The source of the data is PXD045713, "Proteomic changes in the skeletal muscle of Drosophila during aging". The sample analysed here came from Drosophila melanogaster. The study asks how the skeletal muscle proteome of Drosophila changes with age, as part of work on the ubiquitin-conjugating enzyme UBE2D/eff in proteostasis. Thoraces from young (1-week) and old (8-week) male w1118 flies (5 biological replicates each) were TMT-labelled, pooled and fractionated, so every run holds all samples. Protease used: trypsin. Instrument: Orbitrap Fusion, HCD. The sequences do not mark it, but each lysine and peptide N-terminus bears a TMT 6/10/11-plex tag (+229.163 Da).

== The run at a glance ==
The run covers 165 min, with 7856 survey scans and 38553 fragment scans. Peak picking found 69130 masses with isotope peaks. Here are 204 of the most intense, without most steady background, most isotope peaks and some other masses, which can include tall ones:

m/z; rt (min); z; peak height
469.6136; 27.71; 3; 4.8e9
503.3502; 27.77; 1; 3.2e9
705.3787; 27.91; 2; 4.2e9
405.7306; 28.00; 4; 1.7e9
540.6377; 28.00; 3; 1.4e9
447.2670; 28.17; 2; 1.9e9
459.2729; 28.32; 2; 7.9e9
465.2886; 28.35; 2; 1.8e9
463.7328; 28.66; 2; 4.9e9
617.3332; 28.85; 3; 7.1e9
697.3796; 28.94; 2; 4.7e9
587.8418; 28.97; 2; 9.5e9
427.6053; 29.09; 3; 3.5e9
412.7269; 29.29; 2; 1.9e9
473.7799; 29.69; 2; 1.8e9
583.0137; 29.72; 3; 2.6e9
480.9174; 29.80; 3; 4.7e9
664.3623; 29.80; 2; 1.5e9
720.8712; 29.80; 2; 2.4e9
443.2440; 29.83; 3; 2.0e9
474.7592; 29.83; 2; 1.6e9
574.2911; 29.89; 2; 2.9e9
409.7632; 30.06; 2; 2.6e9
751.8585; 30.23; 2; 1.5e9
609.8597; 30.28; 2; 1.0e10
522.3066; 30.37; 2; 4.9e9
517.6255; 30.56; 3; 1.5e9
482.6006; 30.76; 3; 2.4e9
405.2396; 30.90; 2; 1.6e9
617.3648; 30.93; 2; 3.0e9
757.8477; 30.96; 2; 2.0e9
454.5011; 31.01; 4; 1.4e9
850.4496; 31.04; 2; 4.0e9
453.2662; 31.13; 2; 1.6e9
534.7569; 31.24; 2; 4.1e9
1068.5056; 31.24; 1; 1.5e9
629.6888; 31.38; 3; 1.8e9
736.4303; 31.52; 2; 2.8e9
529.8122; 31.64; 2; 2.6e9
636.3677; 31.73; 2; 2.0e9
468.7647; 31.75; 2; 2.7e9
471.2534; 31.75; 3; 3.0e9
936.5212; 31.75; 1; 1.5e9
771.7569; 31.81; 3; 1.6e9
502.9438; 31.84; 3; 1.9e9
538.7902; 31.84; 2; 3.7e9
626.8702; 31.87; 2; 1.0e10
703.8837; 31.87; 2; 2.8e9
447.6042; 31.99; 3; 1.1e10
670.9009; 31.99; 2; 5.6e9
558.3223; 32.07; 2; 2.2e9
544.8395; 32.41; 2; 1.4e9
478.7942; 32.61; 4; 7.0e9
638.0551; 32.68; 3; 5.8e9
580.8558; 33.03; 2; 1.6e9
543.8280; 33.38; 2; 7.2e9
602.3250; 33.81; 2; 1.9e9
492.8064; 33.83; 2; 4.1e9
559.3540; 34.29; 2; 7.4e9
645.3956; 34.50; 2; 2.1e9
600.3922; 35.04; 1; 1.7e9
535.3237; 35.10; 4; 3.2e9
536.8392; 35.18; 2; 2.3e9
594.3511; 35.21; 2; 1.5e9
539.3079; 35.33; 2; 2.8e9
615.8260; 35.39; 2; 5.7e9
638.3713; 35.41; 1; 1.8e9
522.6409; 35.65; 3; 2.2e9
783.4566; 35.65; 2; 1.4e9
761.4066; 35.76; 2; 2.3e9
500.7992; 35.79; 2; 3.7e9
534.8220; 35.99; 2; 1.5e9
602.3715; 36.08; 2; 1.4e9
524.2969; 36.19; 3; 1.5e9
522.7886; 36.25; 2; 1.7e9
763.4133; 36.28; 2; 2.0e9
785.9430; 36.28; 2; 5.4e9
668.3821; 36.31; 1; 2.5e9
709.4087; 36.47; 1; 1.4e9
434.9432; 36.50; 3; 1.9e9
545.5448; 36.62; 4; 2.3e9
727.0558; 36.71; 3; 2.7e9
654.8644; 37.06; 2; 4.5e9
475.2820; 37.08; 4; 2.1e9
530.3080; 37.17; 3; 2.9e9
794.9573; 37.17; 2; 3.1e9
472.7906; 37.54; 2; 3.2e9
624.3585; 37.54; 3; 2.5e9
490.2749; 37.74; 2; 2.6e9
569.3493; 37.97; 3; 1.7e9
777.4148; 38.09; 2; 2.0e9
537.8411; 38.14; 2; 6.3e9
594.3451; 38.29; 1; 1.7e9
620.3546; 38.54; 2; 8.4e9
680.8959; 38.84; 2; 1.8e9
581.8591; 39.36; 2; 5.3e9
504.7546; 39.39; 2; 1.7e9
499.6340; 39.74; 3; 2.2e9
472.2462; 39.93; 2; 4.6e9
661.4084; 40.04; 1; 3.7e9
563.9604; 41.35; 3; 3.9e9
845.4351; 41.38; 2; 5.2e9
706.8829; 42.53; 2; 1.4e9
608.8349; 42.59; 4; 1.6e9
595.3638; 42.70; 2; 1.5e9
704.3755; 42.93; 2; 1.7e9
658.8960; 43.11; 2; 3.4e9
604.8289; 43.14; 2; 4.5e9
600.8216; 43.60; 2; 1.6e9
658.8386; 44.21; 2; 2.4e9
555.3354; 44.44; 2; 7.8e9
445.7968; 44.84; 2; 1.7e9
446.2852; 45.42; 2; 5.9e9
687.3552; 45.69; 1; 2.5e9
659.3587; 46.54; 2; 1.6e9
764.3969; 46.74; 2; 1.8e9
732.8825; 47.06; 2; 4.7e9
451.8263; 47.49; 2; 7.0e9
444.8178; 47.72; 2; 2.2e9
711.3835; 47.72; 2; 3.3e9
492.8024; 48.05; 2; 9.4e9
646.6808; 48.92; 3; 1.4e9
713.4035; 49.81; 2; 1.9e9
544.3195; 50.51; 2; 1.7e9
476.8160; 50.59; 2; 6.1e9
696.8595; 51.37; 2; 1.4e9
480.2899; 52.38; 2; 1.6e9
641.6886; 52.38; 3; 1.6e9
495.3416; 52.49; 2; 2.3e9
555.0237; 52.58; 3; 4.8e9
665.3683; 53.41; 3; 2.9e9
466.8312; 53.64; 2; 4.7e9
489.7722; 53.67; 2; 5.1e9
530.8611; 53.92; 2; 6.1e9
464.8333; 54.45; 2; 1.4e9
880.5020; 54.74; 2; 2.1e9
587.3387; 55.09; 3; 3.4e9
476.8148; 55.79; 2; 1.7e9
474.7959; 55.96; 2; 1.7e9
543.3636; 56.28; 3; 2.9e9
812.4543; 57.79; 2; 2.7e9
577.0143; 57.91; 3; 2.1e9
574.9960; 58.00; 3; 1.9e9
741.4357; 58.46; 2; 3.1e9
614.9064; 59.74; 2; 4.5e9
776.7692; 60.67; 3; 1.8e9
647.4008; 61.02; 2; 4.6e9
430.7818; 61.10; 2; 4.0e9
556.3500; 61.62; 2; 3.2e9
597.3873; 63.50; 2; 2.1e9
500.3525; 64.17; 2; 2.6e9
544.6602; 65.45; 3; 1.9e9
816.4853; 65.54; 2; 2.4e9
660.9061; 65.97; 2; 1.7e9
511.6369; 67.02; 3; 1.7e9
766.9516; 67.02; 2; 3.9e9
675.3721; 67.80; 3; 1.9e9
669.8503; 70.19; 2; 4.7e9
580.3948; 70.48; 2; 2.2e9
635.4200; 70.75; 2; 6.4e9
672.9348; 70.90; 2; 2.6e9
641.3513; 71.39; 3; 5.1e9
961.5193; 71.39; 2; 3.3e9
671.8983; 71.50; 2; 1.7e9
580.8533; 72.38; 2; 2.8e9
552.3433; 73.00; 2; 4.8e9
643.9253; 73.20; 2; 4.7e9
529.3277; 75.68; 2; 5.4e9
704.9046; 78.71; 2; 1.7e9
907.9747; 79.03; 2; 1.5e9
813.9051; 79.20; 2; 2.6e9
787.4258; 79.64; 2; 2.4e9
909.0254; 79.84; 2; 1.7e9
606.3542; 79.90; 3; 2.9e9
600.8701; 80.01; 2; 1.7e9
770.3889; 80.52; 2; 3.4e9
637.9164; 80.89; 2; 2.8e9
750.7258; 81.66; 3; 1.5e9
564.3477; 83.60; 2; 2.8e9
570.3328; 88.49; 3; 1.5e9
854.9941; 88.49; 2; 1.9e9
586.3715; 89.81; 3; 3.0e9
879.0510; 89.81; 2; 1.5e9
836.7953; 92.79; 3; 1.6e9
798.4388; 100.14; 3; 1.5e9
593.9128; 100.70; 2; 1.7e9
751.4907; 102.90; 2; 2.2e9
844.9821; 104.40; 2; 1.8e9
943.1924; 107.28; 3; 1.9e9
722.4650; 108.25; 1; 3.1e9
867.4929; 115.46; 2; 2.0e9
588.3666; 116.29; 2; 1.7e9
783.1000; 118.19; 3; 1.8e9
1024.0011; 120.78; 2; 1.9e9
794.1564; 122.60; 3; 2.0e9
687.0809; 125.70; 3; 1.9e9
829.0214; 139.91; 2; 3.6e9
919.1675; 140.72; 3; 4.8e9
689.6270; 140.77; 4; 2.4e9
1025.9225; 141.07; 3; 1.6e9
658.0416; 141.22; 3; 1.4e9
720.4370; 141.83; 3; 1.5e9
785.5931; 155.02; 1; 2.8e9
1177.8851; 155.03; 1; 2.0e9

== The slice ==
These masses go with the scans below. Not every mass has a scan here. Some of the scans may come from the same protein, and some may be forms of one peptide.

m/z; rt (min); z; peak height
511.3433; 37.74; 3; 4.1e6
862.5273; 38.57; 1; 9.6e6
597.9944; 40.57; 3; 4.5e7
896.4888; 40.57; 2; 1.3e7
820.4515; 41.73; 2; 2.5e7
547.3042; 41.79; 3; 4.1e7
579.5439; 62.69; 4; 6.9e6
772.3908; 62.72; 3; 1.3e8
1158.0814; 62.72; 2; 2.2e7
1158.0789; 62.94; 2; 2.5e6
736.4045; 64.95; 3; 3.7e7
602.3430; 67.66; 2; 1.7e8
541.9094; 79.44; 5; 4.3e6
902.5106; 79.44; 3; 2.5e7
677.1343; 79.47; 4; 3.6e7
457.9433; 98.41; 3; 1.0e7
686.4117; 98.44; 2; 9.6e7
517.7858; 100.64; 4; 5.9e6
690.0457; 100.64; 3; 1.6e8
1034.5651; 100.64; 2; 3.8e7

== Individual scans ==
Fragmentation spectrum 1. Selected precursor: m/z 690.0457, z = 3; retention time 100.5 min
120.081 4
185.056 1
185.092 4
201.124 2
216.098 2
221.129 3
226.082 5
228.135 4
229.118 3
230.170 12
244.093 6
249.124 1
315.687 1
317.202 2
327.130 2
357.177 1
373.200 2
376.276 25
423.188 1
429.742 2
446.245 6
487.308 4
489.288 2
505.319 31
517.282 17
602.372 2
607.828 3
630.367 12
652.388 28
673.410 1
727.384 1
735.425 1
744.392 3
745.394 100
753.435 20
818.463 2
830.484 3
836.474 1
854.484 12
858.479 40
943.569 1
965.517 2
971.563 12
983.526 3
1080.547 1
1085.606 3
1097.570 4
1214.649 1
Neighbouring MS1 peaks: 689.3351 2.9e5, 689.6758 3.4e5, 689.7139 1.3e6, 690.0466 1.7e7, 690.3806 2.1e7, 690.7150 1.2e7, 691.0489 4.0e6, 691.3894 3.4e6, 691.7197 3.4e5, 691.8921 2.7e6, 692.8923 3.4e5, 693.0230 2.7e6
Candidate: SEAIDILNETTFEK
Probability correct: 99%
Fragment ions: 120.081: imm F | 201.124: int. ID-CO | 216.098: int. NE-CO | 221.129: int. TF-CO | 226.082: int. NE-H2O | 228.135: int. LN | 229.118: int. ID | 230.170: intact tag | 244.093: int. NE | 249.124: int. TF | 317.202: b1 | 357.177: int. LNE | 376.276: y1 | 446.245: b2 | 487.308: y2-H2O | 489.288: a3 | 505.319: y2 | 517.282: b3 | 602.372: a4 | 630.367: b4 | 652.388: y3 | 727.384: b5-H2O | 735.425: y4-H2O | 745.394: b5 | 753.435: y4 | 830.484: a6 | 836.474: y5-H2O | 854.484: y5 | 858.479: b6 | 943.569: a7 | 965.517: y6-H2O | 971.563: b7 | 983.526: y6 | 1080.547: y7-NH3 | 1085.606: b8 | 1097.570: y7 | 1214.649: b9

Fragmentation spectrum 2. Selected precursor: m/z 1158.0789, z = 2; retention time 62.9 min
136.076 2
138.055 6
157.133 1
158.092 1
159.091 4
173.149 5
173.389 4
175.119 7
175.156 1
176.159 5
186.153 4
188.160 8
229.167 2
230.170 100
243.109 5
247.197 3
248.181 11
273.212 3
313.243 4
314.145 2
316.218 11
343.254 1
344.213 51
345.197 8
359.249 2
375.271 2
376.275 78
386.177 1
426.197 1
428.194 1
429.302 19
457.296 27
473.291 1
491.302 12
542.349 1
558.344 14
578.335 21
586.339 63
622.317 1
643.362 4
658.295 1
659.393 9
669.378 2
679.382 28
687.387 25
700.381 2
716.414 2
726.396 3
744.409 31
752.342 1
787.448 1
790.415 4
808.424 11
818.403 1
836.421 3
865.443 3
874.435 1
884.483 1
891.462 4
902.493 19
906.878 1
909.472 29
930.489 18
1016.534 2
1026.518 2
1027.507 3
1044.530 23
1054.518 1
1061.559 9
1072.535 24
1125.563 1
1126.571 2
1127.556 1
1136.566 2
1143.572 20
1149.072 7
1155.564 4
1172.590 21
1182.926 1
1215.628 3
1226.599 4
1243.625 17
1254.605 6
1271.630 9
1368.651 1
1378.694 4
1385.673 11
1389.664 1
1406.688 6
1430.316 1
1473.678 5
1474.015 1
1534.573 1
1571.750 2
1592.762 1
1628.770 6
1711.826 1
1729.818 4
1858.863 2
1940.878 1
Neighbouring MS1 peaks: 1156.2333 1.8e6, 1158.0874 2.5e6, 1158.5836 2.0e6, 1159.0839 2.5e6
Candidate: NLETGWNQAYTETSDK
Probability correct: 99%
Fragment ions: 136.076: imm Y | 159.091: imm W | 230.170: intact tag | 243.109: int. NQ | 314.145: int. NQA | 316.218: a1 | 344.213: b1 | 359.249: y1-NH3 | 376.275: y1 | 429.302: a2 | 457.296: b2 | 473.291: y2-H2O | 491.302: y2 | 558.344: a3 | 578.335: y3 | 586.339: b3 | 659.393: a4 | 669.378: b4-H2O | 679.382: y4 | 687.387: b4 | 716.414: a5 | 726.396: b5-H2O | 744.409: b5 | 790.415: y5-H2O | 808.424: y5 | 891.462: y6-H2O | 902.493: a6 | 909.472: y6 | 930.489: b6 | 1016.534: a7 | 1026.518: b7-H2O | 1027.507: b7-NH3 | 1044.530: b7 | 1054.518: y7-H2O | 1072.535: y7 | 1125.563: y8-H2O | 1126.571: y8-H2O 13C | 1143.572: y8 | 1149.072: parent-H2O++ | 1155.564: b8-NH3 | 1172.590: b8 | 1215.628: a9 | 1226.599: b9-NH3 | 1243.625: b9 | 1254.605: y9-NH3 | 1271.630: y9 | 1368.651: y10-NH3 | 1378.694: a10 | 1385.673: y10 | 1389.664: b10-NH3 | 1406.688: b10 | 1571.750: y11 | 1628.770: y12 | 1729.818: y13 | 1858.863: y14

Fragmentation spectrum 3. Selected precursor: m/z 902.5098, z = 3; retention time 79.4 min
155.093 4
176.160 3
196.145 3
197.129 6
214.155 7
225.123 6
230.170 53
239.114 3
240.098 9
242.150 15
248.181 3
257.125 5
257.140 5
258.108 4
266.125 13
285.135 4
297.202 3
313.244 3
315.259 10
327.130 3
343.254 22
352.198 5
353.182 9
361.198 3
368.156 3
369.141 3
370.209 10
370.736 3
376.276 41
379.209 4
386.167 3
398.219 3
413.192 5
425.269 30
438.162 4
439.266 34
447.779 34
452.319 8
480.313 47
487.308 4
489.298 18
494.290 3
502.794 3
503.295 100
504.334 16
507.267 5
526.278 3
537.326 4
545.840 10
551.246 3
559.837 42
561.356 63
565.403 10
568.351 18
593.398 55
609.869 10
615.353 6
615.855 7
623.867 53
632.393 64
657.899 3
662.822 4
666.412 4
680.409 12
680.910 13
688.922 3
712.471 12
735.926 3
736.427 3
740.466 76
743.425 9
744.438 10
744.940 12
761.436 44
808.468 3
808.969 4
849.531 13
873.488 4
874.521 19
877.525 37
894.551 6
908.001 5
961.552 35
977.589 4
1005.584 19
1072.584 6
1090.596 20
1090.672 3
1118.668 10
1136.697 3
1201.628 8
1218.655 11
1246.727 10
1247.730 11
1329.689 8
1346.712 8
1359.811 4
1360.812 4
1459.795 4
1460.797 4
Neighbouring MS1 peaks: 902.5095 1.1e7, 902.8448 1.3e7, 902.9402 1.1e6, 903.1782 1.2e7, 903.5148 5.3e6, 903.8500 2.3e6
Candidate: LHLFHQLQIQQESLEAGQK
Probability correct: 99%
Fragment ions: 214.155: int. QL-CO | 230.170: intact tag | 240.098: int. QE-H2O | 242.150: int. QL | 257.125: int. QQ | 257.140: int. FH-CO | 258.108: int. QE | 266.125: int. HQ | 285.135: int. FH | 297.202: b3++ | 315.259: a1 | 343.254: b1 | 368.156: int. QQE-H2O | 370.209: int. QLQ | 370.736: b4++ | 376.276: y1 | 379.209: int. HQL | 386.167: int. QQE | 398.219: int. HLF | 413.192: int. FHQ | 439.266: b5++ | 452.319: a2 | 480.313: b2 | 487.308: y2-NH3 | 494.290: b6-H2O++ | 503.295: b6++ | 504.334: y2 | 507.267: int. HQLQ | 526.278: int. LFHQ | 559.837: b7++ | 561.356: y3 | 565.403: a3 | 593.398: b3 | 615.353: b8-NH3++ | 615.855: b8-NH3++ 13C | 623.867: b8++ | 632.393: y4 | 680.409: b9++ | 680.910: b9++ 13C | 712.471: a4 | 735.926: b10-NH3++ | 736.427: b10-NH3++ 13C | 740.466: b4 | 743.425: y5-H2O | 744.438: b10++ | 744.940: b10++ 13C | 761.436: y5 | 808.468: b11++ | 808.969: b11++ 13C | 849.531: a5 | 874.521: y6 | 877.525: b5 | 961.552: y7 | 977.589: a6 | 1005.584: b6 | 1072.584: y8-H2O | 1090.596: y8 | 1090.672: a7 | 1118.668: b7 | 1201.628: y9-NH3 | 1218.655: y9 | 1246.727: b8 | 1247.730: b8 13C | 1329.689: y10-NH3 | 1346.712: y10 | 1359.811: b9 | 1360.812: b9 13C | 1459.795: y11 | 1460.797: y11 13C

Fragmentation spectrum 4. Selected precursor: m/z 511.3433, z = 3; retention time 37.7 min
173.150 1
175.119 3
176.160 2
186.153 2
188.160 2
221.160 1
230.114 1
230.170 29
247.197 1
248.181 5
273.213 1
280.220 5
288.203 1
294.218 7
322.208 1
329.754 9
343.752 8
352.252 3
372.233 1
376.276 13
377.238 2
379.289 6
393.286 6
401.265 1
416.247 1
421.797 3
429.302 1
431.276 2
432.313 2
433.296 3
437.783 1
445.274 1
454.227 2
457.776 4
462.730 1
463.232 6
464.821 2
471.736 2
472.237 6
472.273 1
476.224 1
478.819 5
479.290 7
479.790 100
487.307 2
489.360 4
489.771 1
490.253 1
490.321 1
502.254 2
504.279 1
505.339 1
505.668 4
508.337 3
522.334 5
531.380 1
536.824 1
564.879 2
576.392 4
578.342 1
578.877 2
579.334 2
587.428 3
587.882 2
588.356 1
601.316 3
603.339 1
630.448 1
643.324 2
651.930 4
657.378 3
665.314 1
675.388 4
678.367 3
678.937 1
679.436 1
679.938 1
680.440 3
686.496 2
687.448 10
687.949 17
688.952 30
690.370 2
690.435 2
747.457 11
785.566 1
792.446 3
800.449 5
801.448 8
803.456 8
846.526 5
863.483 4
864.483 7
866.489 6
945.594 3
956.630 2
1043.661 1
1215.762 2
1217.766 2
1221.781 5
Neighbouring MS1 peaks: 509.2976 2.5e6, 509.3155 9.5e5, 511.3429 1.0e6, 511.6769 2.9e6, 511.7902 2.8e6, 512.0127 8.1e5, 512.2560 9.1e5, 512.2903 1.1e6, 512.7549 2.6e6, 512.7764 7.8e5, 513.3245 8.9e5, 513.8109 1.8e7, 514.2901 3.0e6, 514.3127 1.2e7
Candidate: KVVELEK
Probability correct: 65%
Fragment ions: 230.170: intact tag | 294.218: b1++ | 343.752: b2++ | 376.276: y1 | 393.286: b3++ | 487.307: y2-H2O | 505.339: parent-H2O+++ | 505.668: parent-NH3+++ | 578.877: b6++ | 587.428: b1 | 686.496: b2 | 785.566: b3

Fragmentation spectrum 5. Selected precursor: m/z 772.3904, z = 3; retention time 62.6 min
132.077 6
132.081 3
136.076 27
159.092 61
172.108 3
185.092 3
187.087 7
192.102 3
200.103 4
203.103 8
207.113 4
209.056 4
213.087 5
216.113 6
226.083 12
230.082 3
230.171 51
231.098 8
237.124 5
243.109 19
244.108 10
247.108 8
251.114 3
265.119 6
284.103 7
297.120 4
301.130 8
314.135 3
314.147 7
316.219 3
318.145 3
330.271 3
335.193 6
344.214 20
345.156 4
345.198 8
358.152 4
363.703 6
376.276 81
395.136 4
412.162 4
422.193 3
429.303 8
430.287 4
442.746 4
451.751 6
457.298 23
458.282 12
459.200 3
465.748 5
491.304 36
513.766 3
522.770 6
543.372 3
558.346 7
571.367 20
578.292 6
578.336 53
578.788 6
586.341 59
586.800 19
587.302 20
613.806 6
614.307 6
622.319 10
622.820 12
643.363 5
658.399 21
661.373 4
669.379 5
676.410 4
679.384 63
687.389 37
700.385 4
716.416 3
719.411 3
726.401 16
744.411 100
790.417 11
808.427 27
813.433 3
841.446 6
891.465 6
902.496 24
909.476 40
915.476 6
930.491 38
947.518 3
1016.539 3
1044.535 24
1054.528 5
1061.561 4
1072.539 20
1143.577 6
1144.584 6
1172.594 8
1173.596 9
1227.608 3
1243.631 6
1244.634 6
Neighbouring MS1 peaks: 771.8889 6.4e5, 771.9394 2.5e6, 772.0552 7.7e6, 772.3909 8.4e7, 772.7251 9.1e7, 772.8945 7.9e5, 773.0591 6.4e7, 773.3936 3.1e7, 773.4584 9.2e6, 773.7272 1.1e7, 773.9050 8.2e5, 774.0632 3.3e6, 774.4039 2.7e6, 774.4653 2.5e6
The same neutral mass as scan 2, at another charge and at about the same time. Recurring here: scan 2's y1, y2, y3, y4, y5, y6, y7 and y8.
Candidate: NLETGWNQAYTETSDK
Probability correct: 99%
Fragment ions: 136.076: imm Y | 159.092: imm W | 172.108: int. QA-CO | 200.103: int. QA | 203.103: int. ET-CO | 213.087: int. ET-H2O | 216.113: int. GW-CO | 230.171: intact tag | 231.098: int. ET | 237.124: int. YT-CO | 243.109: int. NQ | 244.108: int. GW | 247.108: int. YT-H2O | 265.119: int. YT | 301.130: int. WN | 314.147: int. NQA | 316.219: a1 | 344.214: b1 | 345.156: int. TGW | 358.152: int. GWN | 376.276: y1 | 429.303: a2 | 457.298: b2 | 459.200: int. TGWN | 491.304: y2 | 558.346: a3 | 578.336: y3 | 586.341: b3 | 661.373: y4-H2O | 669.379: b4-H2O | 679.384: y4 | 687.389: b4 | 716.416: a5 | 726.401: b5-H2O | 744.411: b5 | 790.417: y5-H2O | 808.427: y5 | 891.465: y6-H2O | 902.496: a6 | 909.476: y6 | 930.491: b6 | 1016.539: a7 | 1044.535: b7 | 1054.528: y7-H2O | 1072.539: y7 | 1143.577: y8 | 1144.584: y8 13C | 1172.594: b8 | 1173.596: b8 13C | 1243.631: b9 | 1244.634: b9 13C

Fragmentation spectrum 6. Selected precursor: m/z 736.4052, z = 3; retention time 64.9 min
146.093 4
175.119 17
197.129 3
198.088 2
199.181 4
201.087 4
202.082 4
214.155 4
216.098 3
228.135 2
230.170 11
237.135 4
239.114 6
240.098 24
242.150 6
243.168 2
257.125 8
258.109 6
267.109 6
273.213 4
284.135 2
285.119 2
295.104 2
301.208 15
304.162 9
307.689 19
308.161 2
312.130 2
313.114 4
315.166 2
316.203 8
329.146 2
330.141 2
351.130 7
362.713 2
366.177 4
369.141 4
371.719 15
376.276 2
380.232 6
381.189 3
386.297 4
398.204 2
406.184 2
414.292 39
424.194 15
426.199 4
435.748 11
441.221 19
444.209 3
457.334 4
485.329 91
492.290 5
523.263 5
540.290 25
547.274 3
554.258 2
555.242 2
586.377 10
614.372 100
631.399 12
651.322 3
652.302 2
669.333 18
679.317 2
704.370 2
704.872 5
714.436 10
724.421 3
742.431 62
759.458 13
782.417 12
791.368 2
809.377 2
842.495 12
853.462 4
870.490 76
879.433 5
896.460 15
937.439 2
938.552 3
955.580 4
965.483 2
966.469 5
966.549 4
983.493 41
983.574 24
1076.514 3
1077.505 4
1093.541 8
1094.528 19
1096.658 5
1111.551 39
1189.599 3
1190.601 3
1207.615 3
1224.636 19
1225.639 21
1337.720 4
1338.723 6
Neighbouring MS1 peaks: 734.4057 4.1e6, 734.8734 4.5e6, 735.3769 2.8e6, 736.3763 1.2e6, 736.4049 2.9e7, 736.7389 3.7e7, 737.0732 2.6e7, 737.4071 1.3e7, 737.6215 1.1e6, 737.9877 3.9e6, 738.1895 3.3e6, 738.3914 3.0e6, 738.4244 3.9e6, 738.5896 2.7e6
Candidate: ALAEQQLIQSNLEVHER
Probability correct: 99%
Fragment ions: 175.119: y1 | 198.088: int. QS-H2O | 201.087: int. AE | 202.082: int. SN | 214.155: int. QL-CO | 216.098: int. QS | 228.135: int. NL | 230.170: intact tag | 237.135: int. VH | 239.114: int. HE-CO | 240.098: int. EQ-H2O | 242.150: int. QL | 257.125: int. QQ | 258.109: int. EQ | 267.109: int. HE | 273.213: a1 | 301.208: b1 | 304.162: y2 | 312.130: int. QSN-H2O | 315.166: int. SNL | 329.146: int. AEQ | 330.141: int. QSN | 366.177: int. EVH | 386.297: a2 | 414.292: b2 | 424.194: y3-NH3 | 441.221: y3 | 444.209: int. SNLE | 457.334: a3 | 485.329: b3 | 523.263: y4-NH3 | 540.290: y4 | 547.274: y9-H2O++ | 586.377: a4 | 614.372: b4 | 651.322: y5-H2O | 652.302: y5-NH3 | 669.333: y5 | 714.436: a5 | 724.421: b5-H2O | 742.431: b5 | 782.417: y6 | 842.495: a6 | 853.462: b6-NH3 | 870.490: b6 | 879.433: y7-NH3 | 896.460: y7 | 955.580: a7 | 965.483: y8-H2O | 966.469: y8-NH3 | 966.549: b7-NH3 | 983.493: y8 | 983.574: b7 | 1093.541: y9-H2O | 1094.528: y9-NH3 | 1096.658: b8 | 1111.551: y9 | 1207.615: y10-NH3 | 1224.636: y10 | 1225.639: y10 13C | 1337.720: y11 | 1338.723: y11 13C

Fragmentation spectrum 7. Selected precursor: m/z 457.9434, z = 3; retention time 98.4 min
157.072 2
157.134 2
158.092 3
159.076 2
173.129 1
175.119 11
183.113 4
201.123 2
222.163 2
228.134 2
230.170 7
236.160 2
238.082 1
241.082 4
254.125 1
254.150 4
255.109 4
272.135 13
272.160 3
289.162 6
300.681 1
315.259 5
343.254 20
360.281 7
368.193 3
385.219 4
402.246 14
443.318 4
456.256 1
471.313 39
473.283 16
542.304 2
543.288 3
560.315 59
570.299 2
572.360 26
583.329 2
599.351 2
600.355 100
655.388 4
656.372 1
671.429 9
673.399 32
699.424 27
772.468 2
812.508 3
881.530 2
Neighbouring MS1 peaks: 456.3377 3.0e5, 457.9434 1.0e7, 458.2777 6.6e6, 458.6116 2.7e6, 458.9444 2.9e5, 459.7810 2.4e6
Candidate: LQEVLSAINR
Probability correct: 99%
Fragment ions: 158.092: y1-NH3 | 159.076: int. SA | 173.129: int. LS-CO | 175.119: y1 | 183.113: int. LS-H2O | 201.123: int. LS | 228.134: int. IN | 230.170: intact tag | 254.150: int. LSA-H2O | 272.135: y2-NH3 | 272.160: int. LSA | 289.162: y2 | 315.259: a1 | 343.254: b1 | 385.219: y3-NH3 | 402.246: y3 | 443.318: a2 | 456.256: y4-NH3 | 471.313: b2 | 473.283: y4 | 542.304: y5-H2O | 543.288: y5-NH3 | 560.315: y5 | 572.360: a3 | 583.329: b3-NH3 | 600.355: b3 | 655.388: y6-H2O | 656.372: y6-NH3 | 671.429: a4 | 673.399: y6 | 699.424: b4 | 772.468: y7 | 812.508: b5 | 881.530: b6-H2O

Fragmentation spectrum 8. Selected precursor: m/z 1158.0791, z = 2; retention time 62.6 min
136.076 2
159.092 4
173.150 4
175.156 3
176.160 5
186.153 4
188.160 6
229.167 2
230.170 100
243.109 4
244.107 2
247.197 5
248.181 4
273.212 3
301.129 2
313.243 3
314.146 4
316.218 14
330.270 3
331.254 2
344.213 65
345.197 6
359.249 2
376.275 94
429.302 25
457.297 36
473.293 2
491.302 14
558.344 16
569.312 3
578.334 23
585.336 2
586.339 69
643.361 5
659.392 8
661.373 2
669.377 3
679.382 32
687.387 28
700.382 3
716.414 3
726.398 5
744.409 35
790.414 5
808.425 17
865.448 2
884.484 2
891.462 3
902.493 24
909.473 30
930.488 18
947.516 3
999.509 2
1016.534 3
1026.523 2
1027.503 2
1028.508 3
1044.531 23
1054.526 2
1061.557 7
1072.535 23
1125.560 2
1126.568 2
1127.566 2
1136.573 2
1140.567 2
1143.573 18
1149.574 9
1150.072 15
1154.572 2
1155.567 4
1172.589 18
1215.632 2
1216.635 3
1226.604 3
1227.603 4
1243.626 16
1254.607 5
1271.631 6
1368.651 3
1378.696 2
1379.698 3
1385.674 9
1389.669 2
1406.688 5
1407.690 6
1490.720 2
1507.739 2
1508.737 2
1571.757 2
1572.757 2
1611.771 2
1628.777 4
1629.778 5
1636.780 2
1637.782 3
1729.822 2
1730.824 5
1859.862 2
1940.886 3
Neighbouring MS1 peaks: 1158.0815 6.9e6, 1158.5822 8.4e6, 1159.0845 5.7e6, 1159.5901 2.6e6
Same precursor as scan 2 and at about the same time. Recurring here: that scan's y6, y7, y8, y9, y10, y11, y12 and y13.
Candidate: NLETGWNQAYTETSDK
Probability correct: 99%
Fragment ions: 136.076: imm Y | 159.092: imm W | 230.170: intact tag | 243.109: int. NQ | 244.107: int. GW | 301.129: int. WN | 314.146: int. NQA | 316.218: a1 | 344.213: b1 | 359.249: y1-NH3 | 376.275: y1 | 429.302: a2 | 457.297: b2 | 473.293: y2-H2O | 491.302: y2 | 558.344: a3 | 569.312: b3-NH3 | 578.334: y3 | 586.339: b3 | 659.392: a4 | 661.373: y4-H2O | 669.377: b4-H2O | 679.382: y4 | 687.387: b4 | 716.414: a5 | 726.398: b5-H2O | 744.409: b5 | 790.414: y5-H2O | 808.425: y5 | 891.462: y6-H2O | 902.493: a6 | 909.473: y6 | 930.488: b6 | 1016.534: a7 | 1026.523: b7-H2O | 1027.503: b7-NH3 | 1044.531: b7 | 1054.526: y7-H2O | 1072.535: y7 | 1125.560: y8-H2O | 1126.568: y8-H2O 13C | 1127.566: y8-H2O 13C2 | 1143.573: y8 | 1149.574: parent-NH3++ | 1150.072: parent-NH3++ 13C | 1154.572: b8-H2O | 1155.567: b8-NH3 | 1172.589: b8 | 1215.632: a9 | 1216.635: a9 13C | 1226.604: b9-NH3 | 1227.603: b9-NH3 13C | 1243.626: b9 | 1254.607: y9-NH3 | 1271.631: y9 | 1368.651: y10-NH3 | 1378.696: a10 | 1379.698: a10 13C | 1385.674: y10 | 1389.669: b10-NH3 | 1406.688: b10 | 1407.690: b10 13C | 1490.720: b11-NH3 | 1507.739: b11 | 1508.737: b11 13C | 1571.757: y11 | 1572.757: y11 13C | 1628.777: y12 | 1629.778: y12 13C | 1636.780: b12 | 1637.782: b12 13C | 1729.822: y13 | 1730.824: y13 13C

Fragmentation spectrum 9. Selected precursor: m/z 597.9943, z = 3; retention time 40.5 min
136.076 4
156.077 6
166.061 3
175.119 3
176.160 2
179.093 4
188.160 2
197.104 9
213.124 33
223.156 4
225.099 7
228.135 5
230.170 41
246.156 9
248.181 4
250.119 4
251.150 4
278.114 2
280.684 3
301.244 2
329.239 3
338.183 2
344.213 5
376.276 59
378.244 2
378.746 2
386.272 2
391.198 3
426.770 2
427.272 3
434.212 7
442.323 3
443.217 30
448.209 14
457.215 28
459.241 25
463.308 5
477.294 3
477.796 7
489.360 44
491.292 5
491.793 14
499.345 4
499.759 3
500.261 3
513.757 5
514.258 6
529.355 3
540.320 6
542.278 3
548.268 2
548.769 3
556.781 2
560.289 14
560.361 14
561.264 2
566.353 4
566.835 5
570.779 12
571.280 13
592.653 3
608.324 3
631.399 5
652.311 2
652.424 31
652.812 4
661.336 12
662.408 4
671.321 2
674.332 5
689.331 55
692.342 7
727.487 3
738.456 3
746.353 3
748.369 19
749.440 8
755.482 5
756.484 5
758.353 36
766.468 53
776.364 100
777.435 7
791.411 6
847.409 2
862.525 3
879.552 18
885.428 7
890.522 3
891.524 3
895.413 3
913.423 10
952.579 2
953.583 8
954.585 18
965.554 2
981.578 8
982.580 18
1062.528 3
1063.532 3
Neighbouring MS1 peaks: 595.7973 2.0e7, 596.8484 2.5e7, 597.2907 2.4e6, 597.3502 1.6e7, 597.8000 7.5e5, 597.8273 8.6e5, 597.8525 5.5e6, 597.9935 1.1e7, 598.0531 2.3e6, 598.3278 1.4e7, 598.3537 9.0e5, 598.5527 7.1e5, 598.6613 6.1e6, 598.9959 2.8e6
Candidate: NDTESHLNYLK
Probability correct: 99%
Fragment ions: 136.076: imm Y | 197.104: int. SH-CO | 223.156: int. HL-CO | 225.099: int. SH | 228.135: int. LN | 230.170: intact tag | 250.119: int. NY-CO | 251.150: int. HL | 278.114: int. NY | 338.183: int. SHL | 344.213: b1 | 376.276: y1 | 391.198: int. LNY | 448.209: b6-H2O++ | 457.215: b6++ | 459.241: b2 | 489.360: y2 | 513.757: b7++ | 514.258: b7++ 13C | 542.278: b3-H2O | 560.289: b3 | 570.779: b8++ | 571.280: b8++ 13C | 652.311: b9++ | 652.424: y3 | 661.336: a4 | 671.321: b4-H2O | 689.331: b4 | 748.369: a5 | 749.440: y4-NH3 | 758.353: b5-H2O | 766.468: y4 | 776.364: b5 | 862.525: y5-NH3 | 879.552: y5 | 885.428: a6 | 895.413: b6-H2O | 913.423: b6

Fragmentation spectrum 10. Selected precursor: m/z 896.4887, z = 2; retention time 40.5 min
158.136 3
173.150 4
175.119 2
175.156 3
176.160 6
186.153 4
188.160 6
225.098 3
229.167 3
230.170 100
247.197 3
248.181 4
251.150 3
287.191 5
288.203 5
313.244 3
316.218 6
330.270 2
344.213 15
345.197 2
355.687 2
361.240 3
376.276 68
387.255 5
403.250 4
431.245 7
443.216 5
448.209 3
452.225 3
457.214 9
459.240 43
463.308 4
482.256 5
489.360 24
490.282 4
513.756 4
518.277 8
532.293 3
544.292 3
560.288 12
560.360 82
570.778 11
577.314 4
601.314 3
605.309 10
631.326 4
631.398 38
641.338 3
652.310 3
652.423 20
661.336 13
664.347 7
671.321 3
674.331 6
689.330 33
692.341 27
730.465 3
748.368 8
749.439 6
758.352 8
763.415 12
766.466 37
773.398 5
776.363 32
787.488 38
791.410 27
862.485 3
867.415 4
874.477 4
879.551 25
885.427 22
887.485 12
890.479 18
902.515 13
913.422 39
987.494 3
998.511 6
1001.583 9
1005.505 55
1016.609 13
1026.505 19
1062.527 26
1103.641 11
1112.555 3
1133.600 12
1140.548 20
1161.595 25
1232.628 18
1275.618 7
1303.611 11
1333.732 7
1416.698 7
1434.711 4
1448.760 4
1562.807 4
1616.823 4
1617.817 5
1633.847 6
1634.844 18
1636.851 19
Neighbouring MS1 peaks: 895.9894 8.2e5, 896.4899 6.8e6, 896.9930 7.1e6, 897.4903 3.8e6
The same neutral mass as scan 9, at another charge and at about the same time. The peaks in common include scan 9's b7++, b8++, b9++, y1, y2, y3, y4 and y5.
Candidate: NDTESHLNYLK
Probability correct: 99%
Fragment ions: 230.170: intact tag | 316.218: a1 | 344.213: b1 | 376.276: y1 | 431.245: a2 | 448.209: b6-H2O++ | 452.225: int. SHLN | 457.214: b6++ | 459.240: b2 | 489.360: y2 | 513.756: b7++ | 532.293: a3 | 560.288: b3 | 570.778: b8++ | 652.310: b9++ | 652.423: y3 | 661.336: a4 | 671.321: b4-H2O | 689.330: b4 | 748.368: a5 | 749.439: y4-NH3 | 758.352: b5-H2O | 766.466: y4 | 776.363: b5 | 879.551: y5 | 885.427: a6 | 887.485: parent-H2O++ | 913.422: b6 | 998.511: a7 | 1016.609: y6 | 1026.505: b7 | 1103.641: y7 | 1112.555: a8 | 1140.548: b8 | 1275.618: a9 | 1303.611: b9 | 1333.732: y9 | 1416.698: b10 | 1448.760: y10

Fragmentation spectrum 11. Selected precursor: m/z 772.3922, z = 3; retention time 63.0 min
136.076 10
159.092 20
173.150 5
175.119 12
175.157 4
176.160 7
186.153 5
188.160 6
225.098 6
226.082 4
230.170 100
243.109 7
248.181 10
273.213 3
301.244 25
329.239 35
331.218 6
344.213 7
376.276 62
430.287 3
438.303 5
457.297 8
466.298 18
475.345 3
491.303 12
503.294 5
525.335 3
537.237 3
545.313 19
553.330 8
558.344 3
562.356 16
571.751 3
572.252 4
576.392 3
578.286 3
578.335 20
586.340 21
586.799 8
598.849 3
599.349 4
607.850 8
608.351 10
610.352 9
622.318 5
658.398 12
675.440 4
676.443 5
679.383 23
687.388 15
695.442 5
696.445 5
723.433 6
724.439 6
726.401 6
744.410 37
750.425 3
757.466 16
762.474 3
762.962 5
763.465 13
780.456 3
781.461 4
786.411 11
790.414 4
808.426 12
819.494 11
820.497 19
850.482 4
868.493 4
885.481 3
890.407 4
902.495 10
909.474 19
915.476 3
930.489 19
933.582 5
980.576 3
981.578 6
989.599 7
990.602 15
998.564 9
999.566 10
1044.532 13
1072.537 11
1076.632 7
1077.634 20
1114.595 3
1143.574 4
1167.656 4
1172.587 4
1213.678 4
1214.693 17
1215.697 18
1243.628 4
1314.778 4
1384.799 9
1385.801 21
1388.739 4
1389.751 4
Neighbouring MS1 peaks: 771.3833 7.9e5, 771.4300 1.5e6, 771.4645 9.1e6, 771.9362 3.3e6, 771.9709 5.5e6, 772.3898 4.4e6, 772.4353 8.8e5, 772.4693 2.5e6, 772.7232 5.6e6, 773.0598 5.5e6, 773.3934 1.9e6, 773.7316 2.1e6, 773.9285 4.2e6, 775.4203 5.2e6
The same precursor as scan 5 and at about the same time. Recurring here: scan 5's y1, y2, y3, y4, y5, y6, y7 and y8.
Candidate: NLETGWNQAYTETSDK
Probability correct: 99%
Fragment ions: 136.076: imm Y | 159.092: imm W | 230.170: intact tag | 344.213: b1 | 376.276: y1 | 457.297: b2 | 491.303: y2 | 558.344: a3 | 578.335: y3 | 586.340: b3 | 679.383: y4 | 687.388: b4 | 726.401: b5-H2O | 744.410: b5 | 790.414: y5-H2O | 808.426: y5 | 902.495: a6 | 909.474: y6 | 930.489: b6 | 1044.532: b7 | 1072.537: y7 | 1143.574: y8 | 1172.587: b8 | 1243.628: b9
Looks chimeric with: VHSGIGSLWK (2+, m/z 771.46): 466.298: b2 | 553.330: b3 | 562.356: y2 | 610.352: b4 | 675.440: y3 | 723.433: b5 | 762.474: y4 | 780.456: b6 | 819.494: y5 | 980.576: b8 | 989.599: y7 | 1076.632: y8

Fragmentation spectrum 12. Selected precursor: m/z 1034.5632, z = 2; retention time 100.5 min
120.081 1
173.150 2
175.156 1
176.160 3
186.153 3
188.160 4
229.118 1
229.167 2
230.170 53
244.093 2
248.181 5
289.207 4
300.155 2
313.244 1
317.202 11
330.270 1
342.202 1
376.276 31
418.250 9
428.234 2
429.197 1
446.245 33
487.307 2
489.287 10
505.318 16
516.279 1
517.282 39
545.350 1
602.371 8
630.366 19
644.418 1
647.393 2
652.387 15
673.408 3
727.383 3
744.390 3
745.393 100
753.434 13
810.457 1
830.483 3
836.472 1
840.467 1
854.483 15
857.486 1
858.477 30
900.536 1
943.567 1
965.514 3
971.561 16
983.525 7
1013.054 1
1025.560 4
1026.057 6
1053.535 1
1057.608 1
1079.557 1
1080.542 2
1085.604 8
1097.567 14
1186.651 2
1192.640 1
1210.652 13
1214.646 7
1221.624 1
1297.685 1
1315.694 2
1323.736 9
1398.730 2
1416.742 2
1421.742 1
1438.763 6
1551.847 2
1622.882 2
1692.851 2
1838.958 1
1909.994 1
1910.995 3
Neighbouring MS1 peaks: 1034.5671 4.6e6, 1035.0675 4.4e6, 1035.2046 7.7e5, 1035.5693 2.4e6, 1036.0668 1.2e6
The same neutral mass as scan 1, at another charge and at about the same time. Recurring here: that scan's b9, y1, y2, y3, y4, y5, y6 and y7.
Candidate: SEAIDILNETTFEK
Probability correct: 99%
Fragment ions: 120.081: imm F | 229.118: int. ID | 230.170: intact tag | 244.093: int. NE | 289.207: a1 | 300.155: int. AID | 317.202: b1 | 342.202: int. IDI | 376.276: y1 | 418.250: a2 | 428.234: b2-H2O | 429.197: int. EAID | 446.245: b2 | 487.307: y2-H2O | 489.287: a3 | 505.318: y2 | 517.282: b3 | 602.371: a4 | 630.366: b4 | 652.387: y3 | 727.383: b5-H2O | 745.393: b5 | 753.434: y4 | 830.483: a6 | 836.472: y5-H2O | 840.467: b6-H2O | 854.483: y5 | 858.477: b6 | 943.567: a7 | 965.514: y6-H2O | 971.561: b7 | 983.525: y6 | 1025.560: parent-H2O++ | 1026.057: parent-NH3++ | 1057.608: a8 | 1079.557: y7-H2O | 1080.542: y7-NH3 | 1085.604: b8 | 1097.567: y7 | 1186.651: a9 | 1192.640: y8-H2O | 1210.652: y8 | 1214.646: b9 | 1297.685: b10-H2O | 1315.694: b10 | 1323.736: y9 | 1398.730: b11-H2O | 1416.742: b11 | 1421.742: y10-NH3 | 1438.763: y10 | 1551.847: y11 | 1622.882: y12 | 1692.851: b13

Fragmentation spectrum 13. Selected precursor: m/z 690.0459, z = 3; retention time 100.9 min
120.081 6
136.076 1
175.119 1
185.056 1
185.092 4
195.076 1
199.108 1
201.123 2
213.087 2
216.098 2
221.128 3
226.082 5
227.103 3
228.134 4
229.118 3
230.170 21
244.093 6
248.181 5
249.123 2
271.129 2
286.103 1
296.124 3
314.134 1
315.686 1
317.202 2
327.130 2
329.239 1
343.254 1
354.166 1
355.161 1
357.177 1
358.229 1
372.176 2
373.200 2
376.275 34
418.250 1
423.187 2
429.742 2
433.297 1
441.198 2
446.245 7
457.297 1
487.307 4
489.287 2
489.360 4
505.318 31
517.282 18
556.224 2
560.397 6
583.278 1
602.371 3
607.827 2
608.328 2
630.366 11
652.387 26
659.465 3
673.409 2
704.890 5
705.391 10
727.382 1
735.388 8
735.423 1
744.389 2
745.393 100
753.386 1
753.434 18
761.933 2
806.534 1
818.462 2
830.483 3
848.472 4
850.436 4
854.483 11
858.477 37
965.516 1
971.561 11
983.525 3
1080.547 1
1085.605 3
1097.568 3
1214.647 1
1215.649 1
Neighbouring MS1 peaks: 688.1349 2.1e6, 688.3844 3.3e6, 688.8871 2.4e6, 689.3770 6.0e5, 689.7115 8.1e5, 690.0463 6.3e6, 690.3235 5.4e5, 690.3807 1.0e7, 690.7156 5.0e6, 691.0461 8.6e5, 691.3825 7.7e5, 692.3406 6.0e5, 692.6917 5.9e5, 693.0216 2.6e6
The same precursor as scan 1 and at about the same time. Shared peaks include that scan's b9, y1, y2, y3, y4, y5, y6 and y7.
Candidate: SEAIDILNETTFEK
Probability correct: 99%
Fragment ions: 120.081: imm F | 201.123: int. ID-CO | 216.098: int. NE-CO | 221.128: int. TF-CO | 226.082: int. NE-H2O | 228.134: int. LN | 229.118: int. ID | 230.170: intact tag | 244.093: int. NE | 249.123: int. TF | 317.202: b1 | 357.177: int. LNE | 376.275: y1 | 418.250: a2 | 446.245: b2 | 487.307: y2-H2O | 489.287: a3 | 505.318: y2 | 517.282: b3 | 602.371: a4 | 630.366: b4 | 652.387: y3 | 727.382: b5-H2O | 735.423: y4-H2O | 745.393: b5 | 753.434: y4 | 830.483: a6 | 854.483: y5 | 858.477: b6 | 965.516: y6-H2O | 971.561: b7 | 983.525: y6 | 1080.547: y7-NH3 | 1085.605: b8 | 1097.568: y7 | 1214.647: b9 | 1215.649: b9 13C

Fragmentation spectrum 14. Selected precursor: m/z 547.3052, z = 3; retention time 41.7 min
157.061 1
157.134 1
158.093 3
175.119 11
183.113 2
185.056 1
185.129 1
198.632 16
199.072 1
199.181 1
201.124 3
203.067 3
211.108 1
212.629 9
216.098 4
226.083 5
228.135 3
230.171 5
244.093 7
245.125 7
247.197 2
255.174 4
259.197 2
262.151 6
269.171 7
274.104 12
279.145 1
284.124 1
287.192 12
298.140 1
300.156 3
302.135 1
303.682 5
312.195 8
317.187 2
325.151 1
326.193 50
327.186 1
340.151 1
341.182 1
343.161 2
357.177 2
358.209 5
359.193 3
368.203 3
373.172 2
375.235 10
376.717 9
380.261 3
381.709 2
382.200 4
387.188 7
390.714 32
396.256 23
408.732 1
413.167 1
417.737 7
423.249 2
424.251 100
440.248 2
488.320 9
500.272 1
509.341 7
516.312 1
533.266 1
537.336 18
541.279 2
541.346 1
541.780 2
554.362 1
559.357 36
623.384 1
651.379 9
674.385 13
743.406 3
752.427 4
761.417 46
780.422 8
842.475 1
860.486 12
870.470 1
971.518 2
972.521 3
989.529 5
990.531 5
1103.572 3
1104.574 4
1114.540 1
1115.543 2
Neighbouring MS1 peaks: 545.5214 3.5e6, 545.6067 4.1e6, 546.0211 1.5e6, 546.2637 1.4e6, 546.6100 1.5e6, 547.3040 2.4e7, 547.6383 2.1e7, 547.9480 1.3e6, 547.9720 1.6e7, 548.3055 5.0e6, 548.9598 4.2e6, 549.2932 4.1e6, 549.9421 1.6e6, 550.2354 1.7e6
Candidate: GHINEVSDAIISR
Probability correct: 99%
Fragment ions: 157.134: int. AI-CO | 158.093: y1-NH3 | 175.119: y1 | 183.113: int. IS-H2O | 185.056: int. SD-H2O | 185.129: int. AI | 201.124: int. IS | 203.067: int. SD | 212.629: b2++ | 216.098: int. NE-CO | 226.083: int. NE-H2O | 228.135: int. IN | 230.171: intact tag | 244.093: int. NE | 245.125: y2-NH3 | 259.197: a1 | 262.151: y2 | 269.171: b3++ | 274.104: int. SDA | 284.124: int. VSD-H2O | 287.192: b1 | 300.156: int. DAI | 302.135: int. VSD | 317.187: b4-H2O++ | 325.151: int. NEV-H2O | 326.193: b4++ | 343.161: int. NEV | 357.177: int. INE | 358.209: y3-NH3 | 373.172: int. VSDA | 375.235: y3 | 381.709: b5-H2O++ | 382.200: b5-NH3++ | 387.188: int. SDAI | 390.714: b5++ | 396.256: a2 | 424.251: b2 | 440.248: b6++ | 488.320: y4 | 509.341: a3 | 537.336: b3 | 541.279: b8++ | 541.346: y5-H2O | 541.780: b8++ 13C | 559.357: y5 | 623.384: a4 | 651.379: b4 | 674.385: y6 | 743.406: y7-H2O | 752.427: a5 | 761.417: y7 | 780.422: b5 | 842.475: y8-H2O | 860.486: y8 | 971.518: y9-H2O | 972.521: y9-H2O 13C | 989.529: y9 | 990.531: y9 13C | 1103.572: y10

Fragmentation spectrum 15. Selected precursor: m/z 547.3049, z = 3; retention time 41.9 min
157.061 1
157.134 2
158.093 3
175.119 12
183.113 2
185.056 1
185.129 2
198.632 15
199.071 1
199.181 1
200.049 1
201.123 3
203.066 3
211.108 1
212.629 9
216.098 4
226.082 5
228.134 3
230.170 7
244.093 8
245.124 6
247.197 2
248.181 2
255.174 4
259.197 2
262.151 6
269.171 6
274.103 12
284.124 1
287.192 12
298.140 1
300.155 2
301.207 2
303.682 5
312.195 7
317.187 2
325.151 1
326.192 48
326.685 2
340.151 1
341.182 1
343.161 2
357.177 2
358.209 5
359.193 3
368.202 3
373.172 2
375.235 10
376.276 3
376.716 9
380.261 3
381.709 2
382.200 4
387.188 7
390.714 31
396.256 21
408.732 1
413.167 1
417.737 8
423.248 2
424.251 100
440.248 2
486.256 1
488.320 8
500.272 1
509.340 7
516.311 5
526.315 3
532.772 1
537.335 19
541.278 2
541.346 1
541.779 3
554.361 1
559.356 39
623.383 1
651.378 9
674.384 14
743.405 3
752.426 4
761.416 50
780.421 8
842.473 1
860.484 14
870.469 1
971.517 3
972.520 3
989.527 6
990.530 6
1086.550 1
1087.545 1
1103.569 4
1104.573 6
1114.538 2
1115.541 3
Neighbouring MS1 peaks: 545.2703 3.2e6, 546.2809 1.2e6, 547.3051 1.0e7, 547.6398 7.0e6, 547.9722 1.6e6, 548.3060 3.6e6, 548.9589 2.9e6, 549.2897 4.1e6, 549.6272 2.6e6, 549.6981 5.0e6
The same precursor as scan 14 and at about the same time. The peaks in common include scan 14's y3, y4, y5, y6, y7, y8, y9 and y10.
Candidate: GHINEVSDAIISR
Probability correct: 99%
Fragment ions: 157.134: int. AI-CO | 158.093: y1-NH3 | 175.119: y1 | 183.113: int. IS-H2O | 185.056: int. SD-H2O | 185.129: int. AI | 201.123: int. IS | 203.066: int. SD | 212.629: b2++ | 216.098: int. NE-CO | 226.082: int. NE-H2O | 228.134: int. IN | 230.170: intact tag | 244.093: int. NE | 245.124: y2-NH3 | 259.197: a1 | 262.151: y2 | 269.171: b3++ | 274.103: int. SDA | 287.192: b1 | 300.155: int. DAI | 317.187: b4-H2O++ | 325.151: int. NEV-H2O | 326.192: b4++ | 343.161: int. NEV | 357.177: int. INE | 358.209: y3-NH3 | 373.172: int. VSDA | 375.235: y3 | 381.709: b5-H2O++ | 382.200: b5-NH3++ | 387.188: int. SDAI | 390.714: b5++ | 396.256: a2 | 424.251: b2 | 440.248: b6++ | 488.320: y4 | 509.340: a3 | 537.335: b3 | 541.278: b8++ | 541.346: y5-H2O | 541.779: b8++ 13C | 559.356: y5 | 623.383: a4 | 651.378: b4 | 674.384: y6 | 743.405: y7-H2O | 752.426: a5 | 761.416: y7 | 780.421: b5 | 842.473: y8-H2O | 860.484: y8 | 971.517: y9-H2O | 972.520: y9-H2O 13C | 989.527: y9 | 990.530: y9 13C | 1086.550: y10-NH3 | 1087.545: y10-NH3 13C | 1103.569: y10

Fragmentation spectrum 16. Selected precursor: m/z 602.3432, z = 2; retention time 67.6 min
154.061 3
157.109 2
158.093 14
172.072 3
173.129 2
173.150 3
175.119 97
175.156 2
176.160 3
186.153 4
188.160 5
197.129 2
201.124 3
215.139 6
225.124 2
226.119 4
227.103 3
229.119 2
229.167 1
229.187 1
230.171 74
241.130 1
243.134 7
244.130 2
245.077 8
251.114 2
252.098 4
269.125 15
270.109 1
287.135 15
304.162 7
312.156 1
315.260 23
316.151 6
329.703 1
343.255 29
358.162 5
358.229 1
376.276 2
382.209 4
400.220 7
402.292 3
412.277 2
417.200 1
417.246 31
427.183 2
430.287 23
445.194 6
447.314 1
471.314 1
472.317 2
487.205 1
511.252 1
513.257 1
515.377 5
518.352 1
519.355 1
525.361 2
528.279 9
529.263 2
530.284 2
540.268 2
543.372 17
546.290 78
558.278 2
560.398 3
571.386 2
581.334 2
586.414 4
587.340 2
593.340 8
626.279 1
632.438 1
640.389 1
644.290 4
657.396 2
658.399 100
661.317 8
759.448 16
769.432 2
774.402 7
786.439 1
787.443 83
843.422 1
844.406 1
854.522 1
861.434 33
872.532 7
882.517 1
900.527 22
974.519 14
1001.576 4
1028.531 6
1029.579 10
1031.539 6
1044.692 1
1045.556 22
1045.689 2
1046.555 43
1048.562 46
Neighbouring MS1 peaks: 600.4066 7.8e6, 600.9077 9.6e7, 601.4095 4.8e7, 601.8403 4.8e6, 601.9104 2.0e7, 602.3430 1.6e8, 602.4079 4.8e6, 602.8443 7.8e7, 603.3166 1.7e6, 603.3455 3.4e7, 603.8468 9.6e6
Candidate: LSLDELER
Probability correct: 99%
Fragment ions: 157.109: y1-H2O | 158.093: y1-NH3 | 173.129: int. SL-CO | 175.119: y1 | 201.124: int. SL | 215.139: int. EL-CO | 225.124: int. EL-H2O | 229.119: int. LD | 230.171: intact tag | 243.134: int. EL | 245.077: int. DE | 287.135: y2-NH3 | 304.162: y2 | 315.260: a1 | 316.151: int. SLD | 343.255: b1 | 358.162: int. LDE | 400.220: y3-NH3 | 402.292: a2 | 412.277: b2-H2O | 417.246: y3 | 430.287: b2 | 445.194: int. SLDE | 487.205: int. DELE | 515.377: a3 | 525.361: b3-H2O | 528.279: y4-H2O | 529.263: y4-NH3 | 543.372: b3 | 546.290: y4 | 593.340: parent-H2O++ | 640.389: b4-H2O | 644.290: y5-NH3 | 658.399: b4 | 661.317: y5 | 759.448: a5 | 769.432: b5-H2O | 774.402: y6 | 787.443: b5 | 843.422: y7-H2O | 844.406: y7-NH3 | 861.434: y7 | 872.532: a6 | 882.517: b6-H2O | 900.527: b6

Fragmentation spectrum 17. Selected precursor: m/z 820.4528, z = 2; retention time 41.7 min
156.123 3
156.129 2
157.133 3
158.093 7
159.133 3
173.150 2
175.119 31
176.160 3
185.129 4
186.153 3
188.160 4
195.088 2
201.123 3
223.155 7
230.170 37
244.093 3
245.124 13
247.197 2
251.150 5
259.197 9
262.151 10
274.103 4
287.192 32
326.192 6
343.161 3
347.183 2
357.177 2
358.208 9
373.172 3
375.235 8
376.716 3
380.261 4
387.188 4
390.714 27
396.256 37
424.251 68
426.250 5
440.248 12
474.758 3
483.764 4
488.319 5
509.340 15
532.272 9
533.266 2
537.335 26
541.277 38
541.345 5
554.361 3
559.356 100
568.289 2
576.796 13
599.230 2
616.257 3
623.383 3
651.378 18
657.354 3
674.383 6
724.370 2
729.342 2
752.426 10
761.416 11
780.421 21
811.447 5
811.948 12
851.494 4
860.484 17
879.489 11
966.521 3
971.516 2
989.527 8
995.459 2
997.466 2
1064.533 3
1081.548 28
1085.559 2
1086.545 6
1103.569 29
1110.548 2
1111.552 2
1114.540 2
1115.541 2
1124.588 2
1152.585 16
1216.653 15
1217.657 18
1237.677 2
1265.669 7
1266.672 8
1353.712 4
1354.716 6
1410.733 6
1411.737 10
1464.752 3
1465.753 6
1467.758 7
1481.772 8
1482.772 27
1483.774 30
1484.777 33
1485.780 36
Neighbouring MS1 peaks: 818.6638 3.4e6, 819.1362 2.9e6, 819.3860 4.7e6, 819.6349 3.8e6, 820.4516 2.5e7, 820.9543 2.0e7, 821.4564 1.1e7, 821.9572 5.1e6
The same neutral mass as scan 15, in a different charge state and at about the same time. Recurring here: that scan's y3, y4, y5, y6, y7, y8, y9 and y10.
Candidate: GHINEVSDAIISR
Probability correct: 99%
Fragment ions: 157.133: int. AI-CO | 158.093: y1-NH3 | 175.119: y1 | 185.129: int. AI | 201.123: int. IS | 223.155: int. HI-CO | 230.170: intact tag | 244.093: int. NE | 245.124: y2-NH3 | 251.150: int. HI | 259.197: a1 | 262.151: y2 | 274.103: int. SDA | 287.192: b1 | 343.161: int. NEV | 357.177: int. INE | 358.208: y3-NH3 | 373.172: int. VSDA | 375.235: y3 | 387.188: int. SDAI | 396.256: a2 | 424.251: b2 | 440.248: b6++ | 474.758: b7-H2O++ | 483.764: b7++ | 488.319: y4 | 509.340: a3 | 532.272: b8-H2O++ | 537.335: b3 | 541.277: b8++ | 541.345: y5-H2O | 559.356: y5 | 576.796: b9++ | 623.383: a4 | 651.378: b4 | 657.354: y6-NH3 | 674.383: y6 | 752.426: a5 | 761.416: y7 | 780.421: b5 | 811.447: parent-H2O++ | 851.494: a6 | 860.484: y8 | 879.489: b6 | 966.521: b7 | 971.516: y9-H2O | 989.527: y9 | 1081.548: b8 | 1085.559: y10-H2O | 1086.545: y10-NH3 | 1103.569: y10 | 1124.588: a9 | 1152.585: b9 | 1216.653: y11 | 1217.657: y11 13C | 1237.677: a10 | 1265.669: b10 | 1266.672: b10 13C | 1353.712: y12 | 1354.716: y12 13C

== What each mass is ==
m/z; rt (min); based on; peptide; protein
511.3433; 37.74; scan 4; KVVELEK (uncertain); a variant or close relative of Msp300, if the peptide is right
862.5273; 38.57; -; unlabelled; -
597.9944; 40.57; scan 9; NDTESHLNYLK; Msp300
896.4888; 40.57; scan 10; NDTESHLNYLK; Msp300
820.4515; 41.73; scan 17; GHINEVSDAIISR; Msp300
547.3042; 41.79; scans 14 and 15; GHINEVSDAIISR; Msp300
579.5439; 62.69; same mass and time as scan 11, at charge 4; NLETGWNQAYTETSDK; Msp300
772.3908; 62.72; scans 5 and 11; NLETGWNQAYTETSDK; Msp300
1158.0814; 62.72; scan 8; NLETGWNQAYTETSDK; Msp300
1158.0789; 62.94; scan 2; NLETGWNQAYTETSDK; Msp300
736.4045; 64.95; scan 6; ALAEQQLIQSNLEVHER; a variant or close relative of Msp300
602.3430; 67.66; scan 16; LSLDELER; Msp300
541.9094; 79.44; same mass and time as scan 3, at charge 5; LHLFHQLQIQQESLEAGQK; Msp300
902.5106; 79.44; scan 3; LHLFHQLQIQQESLEAGQK; Msp300
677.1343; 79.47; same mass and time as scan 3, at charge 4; LHLFHQLQIQQESLEAGQK; Msp300
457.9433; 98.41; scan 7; LQEVLSAINR; Msp300
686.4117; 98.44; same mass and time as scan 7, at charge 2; LQEVLSAINR; Msp300
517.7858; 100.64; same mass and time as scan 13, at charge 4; SEAIDILNETTFEK; Msp300
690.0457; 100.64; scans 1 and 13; SEAIDILNETTFEK; Msp300
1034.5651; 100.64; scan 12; SEAIDILNETTFEK; Msp300

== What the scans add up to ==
- Scans 1, 2, 3, 5, 6, 7, 8, 9, 10, 11, 12, 13, 14, 15, 16 and 17: 8 peptides of Muscle-specific protein 300 kDa (Msp300, M9MRD1) or of its close relatives. Scan 4 may belong here too.